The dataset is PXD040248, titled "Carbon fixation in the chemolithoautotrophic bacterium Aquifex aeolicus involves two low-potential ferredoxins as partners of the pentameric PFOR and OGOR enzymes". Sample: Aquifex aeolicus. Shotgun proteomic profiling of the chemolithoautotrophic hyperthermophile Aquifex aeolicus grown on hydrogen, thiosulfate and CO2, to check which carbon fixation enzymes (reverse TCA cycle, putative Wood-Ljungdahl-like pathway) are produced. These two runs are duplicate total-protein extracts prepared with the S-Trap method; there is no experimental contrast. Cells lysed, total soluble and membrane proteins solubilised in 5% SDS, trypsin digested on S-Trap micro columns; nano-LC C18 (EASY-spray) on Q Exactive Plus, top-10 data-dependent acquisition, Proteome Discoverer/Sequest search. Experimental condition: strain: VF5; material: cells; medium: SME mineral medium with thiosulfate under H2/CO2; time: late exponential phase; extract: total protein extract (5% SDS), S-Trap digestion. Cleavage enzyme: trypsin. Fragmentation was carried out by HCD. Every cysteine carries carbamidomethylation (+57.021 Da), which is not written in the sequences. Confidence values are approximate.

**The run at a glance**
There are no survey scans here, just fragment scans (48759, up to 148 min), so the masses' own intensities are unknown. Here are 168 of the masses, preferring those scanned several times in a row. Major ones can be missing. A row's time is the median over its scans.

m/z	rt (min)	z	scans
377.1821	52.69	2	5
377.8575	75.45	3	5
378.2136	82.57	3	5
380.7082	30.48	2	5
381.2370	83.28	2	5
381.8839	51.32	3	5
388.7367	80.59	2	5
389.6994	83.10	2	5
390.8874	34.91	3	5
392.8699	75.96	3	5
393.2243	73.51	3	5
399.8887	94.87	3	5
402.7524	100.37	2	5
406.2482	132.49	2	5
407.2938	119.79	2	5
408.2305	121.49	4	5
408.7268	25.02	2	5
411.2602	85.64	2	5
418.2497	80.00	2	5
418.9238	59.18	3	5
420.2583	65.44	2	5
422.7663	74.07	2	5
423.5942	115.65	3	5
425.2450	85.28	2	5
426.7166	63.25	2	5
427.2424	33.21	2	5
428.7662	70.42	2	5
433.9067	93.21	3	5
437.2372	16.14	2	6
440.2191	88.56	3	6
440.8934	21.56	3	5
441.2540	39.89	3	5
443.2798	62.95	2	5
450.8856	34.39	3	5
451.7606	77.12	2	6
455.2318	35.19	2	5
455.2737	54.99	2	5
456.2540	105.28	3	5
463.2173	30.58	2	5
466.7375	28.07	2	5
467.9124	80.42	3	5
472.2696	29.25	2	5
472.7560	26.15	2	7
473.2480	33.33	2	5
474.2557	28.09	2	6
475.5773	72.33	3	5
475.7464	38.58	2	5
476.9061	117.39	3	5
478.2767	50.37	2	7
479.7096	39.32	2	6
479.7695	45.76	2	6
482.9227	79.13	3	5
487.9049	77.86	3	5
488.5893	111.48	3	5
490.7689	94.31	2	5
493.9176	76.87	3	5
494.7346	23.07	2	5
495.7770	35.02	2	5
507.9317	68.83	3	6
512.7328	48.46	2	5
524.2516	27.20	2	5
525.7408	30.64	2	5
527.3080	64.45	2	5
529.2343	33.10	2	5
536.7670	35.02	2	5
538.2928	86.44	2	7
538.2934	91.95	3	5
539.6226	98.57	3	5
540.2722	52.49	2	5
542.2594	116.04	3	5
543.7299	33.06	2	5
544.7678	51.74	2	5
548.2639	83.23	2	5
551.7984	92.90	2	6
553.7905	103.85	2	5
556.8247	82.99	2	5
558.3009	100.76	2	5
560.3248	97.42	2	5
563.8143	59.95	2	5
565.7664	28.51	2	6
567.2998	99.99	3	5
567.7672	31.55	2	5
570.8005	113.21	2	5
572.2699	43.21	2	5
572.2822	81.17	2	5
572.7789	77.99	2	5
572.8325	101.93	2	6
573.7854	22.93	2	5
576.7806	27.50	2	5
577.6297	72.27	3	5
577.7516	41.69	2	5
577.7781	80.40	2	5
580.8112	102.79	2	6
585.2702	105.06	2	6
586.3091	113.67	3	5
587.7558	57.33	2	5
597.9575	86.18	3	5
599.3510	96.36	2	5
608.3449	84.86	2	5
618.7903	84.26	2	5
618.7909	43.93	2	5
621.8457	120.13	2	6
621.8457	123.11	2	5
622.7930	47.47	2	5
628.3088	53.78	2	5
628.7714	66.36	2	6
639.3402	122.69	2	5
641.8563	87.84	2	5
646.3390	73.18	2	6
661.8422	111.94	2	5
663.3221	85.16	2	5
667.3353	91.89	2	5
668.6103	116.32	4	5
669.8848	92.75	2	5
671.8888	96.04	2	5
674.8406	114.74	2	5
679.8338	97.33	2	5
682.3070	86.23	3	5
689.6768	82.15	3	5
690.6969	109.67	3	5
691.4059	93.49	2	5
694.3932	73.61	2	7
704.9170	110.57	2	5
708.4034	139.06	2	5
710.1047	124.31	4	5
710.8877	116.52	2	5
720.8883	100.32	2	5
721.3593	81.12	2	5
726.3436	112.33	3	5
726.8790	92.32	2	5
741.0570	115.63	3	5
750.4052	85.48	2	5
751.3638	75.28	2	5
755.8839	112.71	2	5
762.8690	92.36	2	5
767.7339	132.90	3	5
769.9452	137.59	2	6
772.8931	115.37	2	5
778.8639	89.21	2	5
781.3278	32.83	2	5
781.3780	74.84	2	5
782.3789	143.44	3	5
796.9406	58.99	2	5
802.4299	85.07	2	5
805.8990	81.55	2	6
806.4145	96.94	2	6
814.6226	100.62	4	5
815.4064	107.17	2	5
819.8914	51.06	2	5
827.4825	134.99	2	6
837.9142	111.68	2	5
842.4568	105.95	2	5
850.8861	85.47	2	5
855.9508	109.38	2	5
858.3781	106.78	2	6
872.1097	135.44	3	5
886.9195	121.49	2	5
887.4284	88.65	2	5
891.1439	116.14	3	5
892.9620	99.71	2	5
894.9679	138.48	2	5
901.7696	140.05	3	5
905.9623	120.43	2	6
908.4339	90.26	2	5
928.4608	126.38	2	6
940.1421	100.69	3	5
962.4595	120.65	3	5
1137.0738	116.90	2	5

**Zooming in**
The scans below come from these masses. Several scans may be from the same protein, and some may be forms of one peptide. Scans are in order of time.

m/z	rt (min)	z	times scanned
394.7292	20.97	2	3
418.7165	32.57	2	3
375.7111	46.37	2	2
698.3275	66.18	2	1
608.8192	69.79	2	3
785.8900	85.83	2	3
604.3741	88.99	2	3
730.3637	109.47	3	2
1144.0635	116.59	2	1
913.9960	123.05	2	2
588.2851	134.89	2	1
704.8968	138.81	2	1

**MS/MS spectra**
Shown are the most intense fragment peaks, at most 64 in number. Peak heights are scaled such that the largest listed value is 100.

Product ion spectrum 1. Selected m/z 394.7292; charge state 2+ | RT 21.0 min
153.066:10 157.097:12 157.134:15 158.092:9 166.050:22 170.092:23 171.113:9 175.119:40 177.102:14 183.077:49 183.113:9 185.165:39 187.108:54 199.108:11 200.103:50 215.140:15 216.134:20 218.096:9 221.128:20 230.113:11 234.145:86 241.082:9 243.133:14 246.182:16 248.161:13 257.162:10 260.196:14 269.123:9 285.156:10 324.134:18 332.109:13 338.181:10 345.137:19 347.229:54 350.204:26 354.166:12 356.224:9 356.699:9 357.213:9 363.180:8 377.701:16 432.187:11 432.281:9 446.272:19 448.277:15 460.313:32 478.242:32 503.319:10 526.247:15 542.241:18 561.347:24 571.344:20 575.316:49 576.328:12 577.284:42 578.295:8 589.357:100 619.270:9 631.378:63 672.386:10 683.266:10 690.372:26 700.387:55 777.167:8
Annotation: 234.145: y2; 347.229: y3; 460.313: y4; 589.357: y5; 200.103: b2; 216.134: y2-H2O; 571.344: y5-H2O; 700.387: y6-NH3; 350.204: y6-H2O(2+); 183.077: b2-NH3
Best candidate: AQELLSK
Estimated probability: 95%
Next best: n/a
Source protein: Damage-control phosphatase ARMT1-like metal-binding domain-containing protein (aq_893, O67042)

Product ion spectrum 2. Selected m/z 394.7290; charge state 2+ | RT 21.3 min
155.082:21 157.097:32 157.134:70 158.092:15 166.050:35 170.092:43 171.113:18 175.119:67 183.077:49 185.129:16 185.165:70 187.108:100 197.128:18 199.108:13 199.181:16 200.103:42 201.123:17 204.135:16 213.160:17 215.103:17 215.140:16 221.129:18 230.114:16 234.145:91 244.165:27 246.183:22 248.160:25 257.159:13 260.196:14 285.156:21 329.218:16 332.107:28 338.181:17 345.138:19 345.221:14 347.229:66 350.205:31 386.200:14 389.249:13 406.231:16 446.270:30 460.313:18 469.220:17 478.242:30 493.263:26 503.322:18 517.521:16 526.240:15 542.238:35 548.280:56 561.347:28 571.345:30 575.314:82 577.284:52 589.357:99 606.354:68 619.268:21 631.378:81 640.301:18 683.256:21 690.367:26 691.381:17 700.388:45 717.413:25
The same precursor as scan 1 and at about the same time. The peaks in common include scan 1's b2, y2, y3, y4 and y5.
Annotation: 234.145: y2; 347.229: y3; 460.313: y4; 589.357: y5; 717.413: y6; 200.103: b2; 329.218: y3-H2O; 571.345: y5-H2O; 700.388: y6-NH3; 350.205: y6-H2O(2+); 183.077: b2-NH3
Best candidate: AQELLSK
Estimated probability: 99%
Next best: n/a
Source protein: Damage-control phosphatase ARMT1-like metal-binding domain-containing protein (aq_893, O67042)

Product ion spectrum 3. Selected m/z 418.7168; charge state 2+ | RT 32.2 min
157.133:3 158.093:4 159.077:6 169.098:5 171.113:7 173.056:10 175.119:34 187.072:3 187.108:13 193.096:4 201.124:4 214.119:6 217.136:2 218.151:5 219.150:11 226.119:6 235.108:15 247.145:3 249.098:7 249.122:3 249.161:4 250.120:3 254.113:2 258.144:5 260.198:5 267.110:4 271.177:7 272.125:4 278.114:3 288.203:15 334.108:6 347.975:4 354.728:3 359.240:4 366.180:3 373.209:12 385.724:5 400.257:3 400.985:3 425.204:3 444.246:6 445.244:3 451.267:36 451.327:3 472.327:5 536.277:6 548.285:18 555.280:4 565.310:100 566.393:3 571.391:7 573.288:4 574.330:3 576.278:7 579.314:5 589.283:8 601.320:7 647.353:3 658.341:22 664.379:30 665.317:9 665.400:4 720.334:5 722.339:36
Annotation: 175.119: y1; 288.203: y2; 451.267: y3; 565.310: y4; 664.379: y5; 173.056: b2; 272.125: b3; 158.093: y1-NH3; 271.177: y2-NH3; 548.285: y4-NH3; 647.353: y5-NH3; 254.113: b3-H2O; 214.119: int(VN); 250.120: int(NY-CO); 278.114: int(NY)
Best candidate: GDVNYIR
Estimated probability: 99%
Next best: n/a
Source protein: Gamma carbonic anhydrase family protein (aq_1660, O67576)

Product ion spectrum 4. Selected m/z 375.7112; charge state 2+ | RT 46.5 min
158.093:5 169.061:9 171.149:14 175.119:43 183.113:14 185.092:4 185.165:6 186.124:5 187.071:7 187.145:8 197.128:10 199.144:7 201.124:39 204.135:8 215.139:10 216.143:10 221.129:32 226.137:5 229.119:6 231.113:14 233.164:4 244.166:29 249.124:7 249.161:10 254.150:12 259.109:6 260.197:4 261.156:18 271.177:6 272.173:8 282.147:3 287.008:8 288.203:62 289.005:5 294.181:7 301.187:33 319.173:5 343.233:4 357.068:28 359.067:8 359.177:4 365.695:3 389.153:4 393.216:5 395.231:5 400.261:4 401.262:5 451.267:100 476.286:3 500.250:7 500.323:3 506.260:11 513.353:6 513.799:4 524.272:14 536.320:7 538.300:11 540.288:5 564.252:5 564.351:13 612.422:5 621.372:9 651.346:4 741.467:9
Annotation: nothing assigned
Best candidate: unassigned

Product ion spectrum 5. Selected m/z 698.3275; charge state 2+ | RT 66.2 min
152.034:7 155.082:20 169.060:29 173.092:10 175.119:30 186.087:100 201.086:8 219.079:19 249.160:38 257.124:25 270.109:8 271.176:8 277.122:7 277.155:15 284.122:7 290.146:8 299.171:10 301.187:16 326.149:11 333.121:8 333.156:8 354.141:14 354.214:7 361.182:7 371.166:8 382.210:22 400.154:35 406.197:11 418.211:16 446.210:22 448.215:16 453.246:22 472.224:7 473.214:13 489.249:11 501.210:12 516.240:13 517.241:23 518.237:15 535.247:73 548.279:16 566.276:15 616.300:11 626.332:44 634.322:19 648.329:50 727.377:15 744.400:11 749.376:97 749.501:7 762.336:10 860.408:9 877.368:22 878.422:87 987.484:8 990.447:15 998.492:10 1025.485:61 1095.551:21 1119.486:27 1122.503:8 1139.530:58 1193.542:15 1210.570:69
Annotation: 175.119: y1; 290.146: y2; 361.182: y3; 448.215: y4; 535.247: y5; 648.329: y6; 749.376: y7; 878.422: y8; 1025.485: y9; 1139.530: y10; 1210.570: y11; 186.087: b2; 257.124: b3; 371.166: b4; 518.237: b5; 517.241: y5-H2O; 860.408: y8-H2O; 1122.503: y10-NH3; 1193.542: y11-NH3; 169.060: b2-NH3; 354.141: b4-NH3; 501.210: b5-NH3; 333.156: int(ANF)
Best candidate: GQANFETLSSADR
Estimated probability: 99%
Next best: n/a
Source protein: Damage-control phosphatase ARMT1-like metal-binding domain-containing protein (aq_893, O67042)
Likely co-fragmented peptide: ATEPGDVTPPMPGK/2 at m/z 698.84, with 173.092: b2; 301.187: y3; 626.332: y6; 727.377: y7; 998.492: y10; 1095.551: y11

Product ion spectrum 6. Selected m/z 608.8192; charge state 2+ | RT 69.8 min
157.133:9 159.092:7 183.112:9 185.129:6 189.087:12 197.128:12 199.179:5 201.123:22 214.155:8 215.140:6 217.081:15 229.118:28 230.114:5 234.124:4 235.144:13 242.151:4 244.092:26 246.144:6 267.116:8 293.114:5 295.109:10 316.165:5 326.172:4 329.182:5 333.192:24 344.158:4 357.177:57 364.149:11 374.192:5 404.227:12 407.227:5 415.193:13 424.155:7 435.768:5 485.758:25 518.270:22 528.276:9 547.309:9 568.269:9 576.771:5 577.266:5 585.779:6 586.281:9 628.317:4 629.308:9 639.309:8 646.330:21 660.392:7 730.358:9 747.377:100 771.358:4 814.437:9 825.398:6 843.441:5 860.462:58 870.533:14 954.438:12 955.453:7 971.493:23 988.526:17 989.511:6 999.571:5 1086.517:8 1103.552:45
Annotation: 333.192: y2; 404.227: y3; 518.270: y4; 646.330: y5; 747.377: y6; 374.192: y6(2+); 860.462: y7; 988.526: y8; 1103.552: y9; 229.118: b2; 357.177: b3; 316.165: y2-NH3; 629.308: y5-NH3; 730.358: y6-NH3; 843.441: y7-NH3; 971.493: y8-NH3; 485.758: y8-H2O(2+); 1086.517: y9-NH3; 201.123: a2; 329.182: a3; 197.128: int(IT-H2O); 214.155: int(QI-CO); 215.140: int(IT); 230.114: int(TQ); 242.151: int(QI); 244.092: int(DQ); 344.158: int(TQN); 415.193: int(TQNA); 159.092: immonium W
Best candidate: IDQITQNAWK
Estimated probability: 99%
Next best: n/a
Source protein: NADH dehydrogenase I chain H (nuoH3, O67385)

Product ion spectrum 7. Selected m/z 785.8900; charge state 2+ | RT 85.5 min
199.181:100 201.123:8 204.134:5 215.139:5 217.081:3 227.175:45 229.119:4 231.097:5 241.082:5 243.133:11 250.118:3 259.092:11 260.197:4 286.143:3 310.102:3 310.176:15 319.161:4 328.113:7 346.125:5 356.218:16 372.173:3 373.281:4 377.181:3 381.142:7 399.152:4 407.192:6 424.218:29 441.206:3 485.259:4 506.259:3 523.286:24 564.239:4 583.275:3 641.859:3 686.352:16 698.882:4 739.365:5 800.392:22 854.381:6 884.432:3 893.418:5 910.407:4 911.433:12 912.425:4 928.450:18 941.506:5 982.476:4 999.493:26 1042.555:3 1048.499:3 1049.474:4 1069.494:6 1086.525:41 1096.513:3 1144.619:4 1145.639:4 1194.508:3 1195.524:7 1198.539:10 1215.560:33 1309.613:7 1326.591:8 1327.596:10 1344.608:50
Annotation: 310.176: y2; 424.218: y3; 523.286: y4; 686.352: y5; 800.392: y6; 928.450: y7; 999.493: y8; 1086.525: y9; 1215.560: y10; 1344.608: y11; 227.175: b2; 356.218: b3; 485.259: b4; 1048.499: b9; 407.192: y3-NH3; 506.259: y4-NH3; 911.433: y7-NH3; 1069.494: y9-NH3; 1198.539: y10-NH3; 1326.591: y11-H2O; 1327.596: y11-NH3; 199.181: a2; 215.139: int(IE-CO); 217.081: int(ES); 231.097: int(EE-CO); 241.082: int(EE-H2O); 243.133: int(IE); 259.092: int(EE); 328.113: int(EES-H2O); 346.125: int(EES); 372.173: int(IEE); 377.181: int(NYV)
Best candidate: LIEESAQNYVNYK
Estimated probability: 99%
Next best: n/a
Source protein: Gamma carbonic anhydrase family protein (aq_1660, O67576)

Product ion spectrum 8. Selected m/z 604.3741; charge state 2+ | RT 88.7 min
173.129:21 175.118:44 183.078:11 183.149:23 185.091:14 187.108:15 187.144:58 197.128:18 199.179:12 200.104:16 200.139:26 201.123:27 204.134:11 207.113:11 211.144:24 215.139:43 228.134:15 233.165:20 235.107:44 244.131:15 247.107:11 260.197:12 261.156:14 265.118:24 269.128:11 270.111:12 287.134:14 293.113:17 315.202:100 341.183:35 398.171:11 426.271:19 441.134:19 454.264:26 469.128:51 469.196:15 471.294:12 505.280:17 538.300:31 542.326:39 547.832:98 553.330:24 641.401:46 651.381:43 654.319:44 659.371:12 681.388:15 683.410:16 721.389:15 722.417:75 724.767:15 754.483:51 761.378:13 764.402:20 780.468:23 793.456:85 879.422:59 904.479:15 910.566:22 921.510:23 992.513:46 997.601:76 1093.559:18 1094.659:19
Annotation: 315.202: y3; 471.294: y5; 542.326: y6; 641.401: y7; 754.483: y8; 910.566: y10; 997.601: y11; 1094.659: y12; 547.832: y12(2+); 211.144: b2; 454.264: b5; 200.139: y2-H2O; 201.123: y2-NH3; 183.149: a2; 426.271: a5; 228.134: int(VAG); 244.131: int(SGV); 341.183: int(PSGV); 553.330: int(PSGVLV)
Best candidate: IPSGVLVAGVPAK
Estimated probability: 99%
Next best: n/a
Source protein: Gamma carbonic anhydrase family protein (aq_1660, O67576)
Likely co-fragmented peptide: ESAQAALSYIR/2 at m/z 604.82, with 175.118: y1; 538.300: y4; 651.381: y5; 722.417: y6; 793.456: y7; 921.510: y8

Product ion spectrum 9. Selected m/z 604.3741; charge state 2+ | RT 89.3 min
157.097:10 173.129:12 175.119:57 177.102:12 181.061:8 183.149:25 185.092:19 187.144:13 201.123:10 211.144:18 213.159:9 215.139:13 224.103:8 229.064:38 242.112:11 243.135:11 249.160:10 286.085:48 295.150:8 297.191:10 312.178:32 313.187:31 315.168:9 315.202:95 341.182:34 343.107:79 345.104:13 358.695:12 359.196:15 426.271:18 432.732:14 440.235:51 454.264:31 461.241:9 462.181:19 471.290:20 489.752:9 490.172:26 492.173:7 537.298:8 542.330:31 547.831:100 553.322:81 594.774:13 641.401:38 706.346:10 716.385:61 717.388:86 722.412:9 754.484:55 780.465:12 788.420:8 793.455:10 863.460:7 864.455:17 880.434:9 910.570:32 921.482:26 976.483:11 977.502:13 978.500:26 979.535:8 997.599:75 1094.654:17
The same precursor as scan 8. The peaks in common include scan 8's y5, y6, y7, y8, y10, y11, y12 and y12(2+).
Annotation: 315.202: y3; 471.290: y5; 542.330: y6; 641.401: y7; 754.484: y8; 910.570: y10; 997.599: y11; 1094.654: y12; 547.831: y12(2+); 211.144: b2; 454.264: b5; 201.123: y2-NH3; 297.191: y3-H2O; 183.149: a2; 426.271: a5; 224.103: int(PSG-H2O); 242.112: int(PSG); 341.182: int(PSGV)
Best candidate: IPSGVLVAGVPAK
Estimated probability: 99%
Next best: n/a
Source protein: Gamma carbonic anhydrase family protein (aq_1660, O67576)

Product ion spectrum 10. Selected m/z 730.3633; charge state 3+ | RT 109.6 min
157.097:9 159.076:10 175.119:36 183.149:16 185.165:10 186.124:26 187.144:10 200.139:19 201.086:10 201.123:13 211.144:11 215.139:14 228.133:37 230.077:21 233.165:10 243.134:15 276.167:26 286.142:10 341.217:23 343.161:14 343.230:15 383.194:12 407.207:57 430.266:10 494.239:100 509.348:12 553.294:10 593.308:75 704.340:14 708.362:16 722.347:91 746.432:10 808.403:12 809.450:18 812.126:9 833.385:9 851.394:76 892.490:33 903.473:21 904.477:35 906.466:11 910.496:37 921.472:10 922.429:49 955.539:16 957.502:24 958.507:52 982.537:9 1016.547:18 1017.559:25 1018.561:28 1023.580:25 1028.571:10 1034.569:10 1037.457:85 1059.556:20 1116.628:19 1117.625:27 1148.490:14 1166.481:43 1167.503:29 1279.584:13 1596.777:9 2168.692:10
Annotation: 175.119: y1; 276.167: y2; 407.207: y3; 494.239: y4; 593.308: y5; 722.347: y6; 851.394: y7; 922.429: y8; 1037.457: y9; 1279.584: y11; 186.124: b2; 509.348: b5; 809.450: b8; 910.496: b9; 1023.580: b10; 1596.777: b15; 704.340: y6-H2O; 833.385: y7-H2O; 1148.490: y10-H2O; 892.490: b9-H2O; 183.149: int(PI-CO); 187.144: int(TL-CO); 200.139: int(LN-CO); 201.086: int(AE); 211.144: int(PI); 215.139: int(TL); 228.133: int(LN); 230.077: int(ND); 243.134: int(LE); 341.217: int(ILN); 343.161: int(LND); 553.294: int(PILND)
Best candidate: GKPILNDATLEDAEEVSMTR
Estimated probability: 99%
Next best: n/a
Source protein: Damage-control phosphatase ARMT1-like metal-binding domain-containing protein (aq_893, O67042)

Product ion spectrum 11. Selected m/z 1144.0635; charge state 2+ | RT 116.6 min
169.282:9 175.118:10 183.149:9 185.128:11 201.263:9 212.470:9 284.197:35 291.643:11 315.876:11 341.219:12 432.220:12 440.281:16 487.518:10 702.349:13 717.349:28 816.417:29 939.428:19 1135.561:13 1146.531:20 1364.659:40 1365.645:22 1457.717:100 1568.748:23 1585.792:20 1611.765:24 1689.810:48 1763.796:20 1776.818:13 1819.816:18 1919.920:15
Annotation: nothing assigned
Best candidate: none found

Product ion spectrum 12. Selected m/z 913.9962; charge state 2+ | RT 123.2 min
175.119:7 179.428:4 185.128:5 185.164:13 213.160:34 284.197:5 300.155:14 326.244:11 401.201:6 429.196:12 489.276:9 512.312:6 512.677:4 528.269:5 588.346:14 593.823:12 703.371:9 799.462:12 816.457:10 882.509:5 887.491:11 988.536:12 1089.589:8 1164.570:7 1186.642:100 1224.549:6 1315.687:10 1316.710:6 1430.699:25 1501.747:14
Annotation: 175.119: y1; 489.276: y4; 588.346: y5; 703.371: y6; 816.457: y7; 887.491: y8; 988.536: y9; 1089.589: y10; 1186.642: y11; 593.823: y11(2+); 1315.687: y12; 1430.699: y13; 1501.747: y14; 213.160: b2; 326.244: b3; 512.312: b5; 185.164: a2; 185.128: int(LA); 284.197: int(VLA); 300.155: int(LAD); 401.201: int(TALD); 429.196: int(LADE)
Best candidate: LVLADEPTTALDVSVQR
Estimated probability: 99%
Next best: n/a
Source protein: ABC transporter (abcT9, O67913)

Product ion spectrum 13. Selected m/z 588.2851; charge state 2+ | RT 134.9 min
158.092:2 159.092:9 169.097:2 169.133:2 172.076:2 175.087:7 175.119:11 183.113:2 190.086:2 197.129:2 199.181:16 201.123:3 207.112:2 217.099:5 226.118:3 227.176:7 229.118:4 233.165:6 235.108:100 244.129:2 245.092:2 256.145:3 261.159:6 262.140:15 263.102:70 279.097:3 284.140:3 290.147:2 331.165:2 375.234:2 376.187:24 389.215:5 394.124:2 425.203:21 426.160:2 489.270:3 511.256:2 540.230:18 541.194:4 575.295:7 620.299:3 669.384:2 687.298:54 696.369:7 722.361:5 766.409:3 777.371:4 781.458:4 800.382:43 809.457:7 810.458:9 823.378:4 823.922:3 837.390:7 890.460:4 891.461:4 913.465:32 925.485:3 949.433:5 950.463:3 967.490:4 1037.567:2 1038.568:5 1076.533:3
Annotation: 262.140: y2; 425.203: y3; 540.230: y4; 687.298: y5; 800.382: y6; 913.465: y7; 263.102: b2; 376.187: b3; 489.270: b4; 244.129: y2-H2O; 245.092: b2-H2O; 235.108: a2; 199.181: int(LI-CO); 227.176: int(LI); 233.165: int(FL-CO); 261.159: int(FL); 279.097: int(DY); 394.124: int(DYD); 541.194: int(FDYD)
Best candidate: DFLIFDYDK
Estimated probability: 99%
Next best: n/a
Source protein: Damage-control phosphatase ARMT1-like metal-binding domain-containing protein (aq_893, O67042)
Likely co-fragmented peptide: IDDRPVIIDFWVDR/3 at m/z 586.98, with 175.119: y1; 229.118: b2; 290.147: y2; 389.215: y3; 575.295: y4; 696.369: b6; 722.361: y5; 837.390: y6; 1037.567: b9

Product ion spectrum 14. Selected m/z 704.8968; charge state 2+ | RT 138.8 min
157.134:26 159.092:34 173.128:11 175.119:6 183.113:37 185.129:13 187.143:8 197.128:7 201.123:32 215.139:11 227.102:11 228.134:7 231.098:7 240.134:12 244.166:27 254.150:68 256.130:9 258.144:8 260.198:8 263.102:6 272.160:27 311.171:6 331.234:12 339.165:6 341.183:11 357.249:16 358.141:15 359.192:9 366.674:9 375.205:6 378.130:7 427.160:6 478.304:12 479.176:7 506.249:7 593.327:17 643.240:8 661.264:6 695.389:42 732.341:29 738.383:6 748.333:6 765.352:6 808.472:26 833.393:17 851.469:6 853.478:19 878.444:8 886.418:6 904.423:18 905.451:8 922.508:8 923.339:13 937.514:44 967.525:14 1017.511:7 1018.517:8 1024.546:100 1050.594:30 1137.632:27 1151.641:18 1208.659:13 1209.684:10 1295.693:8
Annotation: 260.198: y2; 331.234: y3; 478.304: y4; 593.327: y5; 853.478: y7; 967.525: y8; 1024.546: y9; 1137.632: y10; 1208.659: y11; 1295.693: y12; 201.123: b2; 272.160: b3; 183.113: b2-H2O; 254.150: b3-H2O; 173.128: a2; 244.166: a3; 157.134: int(AI-CO); 185.129: int(AI); 263.102: int(DF); 375.205: int(NFI)
Best candidate: LSAIGNFIDFAIK
Estimated probability: 99%
Next best: n/a
Source protein: Damage-control phosphatase ARMT1-like metal-binding domain-containing protein (aq_893, O67042)

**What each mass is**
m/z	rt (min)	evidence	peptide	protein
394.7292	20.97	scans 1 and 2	AQELLSK	Damage-control phosphatase ARMT1-like metal-binding domain-containing protein (O67042)
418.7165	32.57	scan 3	GDVNYIR	Gamma carbonic anhydrase family protein (O67576)
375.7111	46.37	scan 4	no label	-
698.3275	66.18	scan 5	GQANFETLSSADR	Damage-control phosphatase ARMT1-like metal-binding domain-containing protein (O67042)
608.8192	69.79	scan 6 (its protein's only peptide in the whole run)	IDQITQNAWK	nuoH3 (rests on one peptide)
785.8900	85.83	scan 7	LIEESAQNYVNYK	Gamma carbonic anhydrase family protein (O67576)
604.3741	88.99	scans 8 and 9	IPSGVLVAGVPAK	Gamma carbonic anhydrase family protein (O67576)
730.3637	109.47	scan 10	GKPILNDATLEDAEEVSMTR	Damage-control phosphatase ARMT1-like metal-binding domain-containing protein (O67042)
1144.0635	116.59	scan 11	no label	-
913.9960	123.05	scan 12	LVLADEPTTALDVSVQR	abcT9
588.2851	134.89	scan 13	DFLIFDYDK	Damage-control phosphatase ARMT1-like metal-binding domain-containing protein (O67042)
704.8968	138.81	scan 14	LSAIGNFIDFAIK	Damage-control phosphatase ARMT1-like metal-binding domain-containing protein (O67042)

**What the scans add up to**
- Scans 1, 2, 5, 10, 13 and 14: 5 peptides of Damage-control phosphatase ARMT1-like metal-binding domain-containing protein (aq_893, O67042). These scans cover residues 82-88, 102-114, 130-138, 182-201 and 238-250 of its 283 residues.
- Scans 3, 7, 8 and 9: 3 peptides of Gamma carbonic anhydrase family protein (aq_1660, O67576). These scans cover residues 46-52, 129-141 and 153-165 of its 172 residues.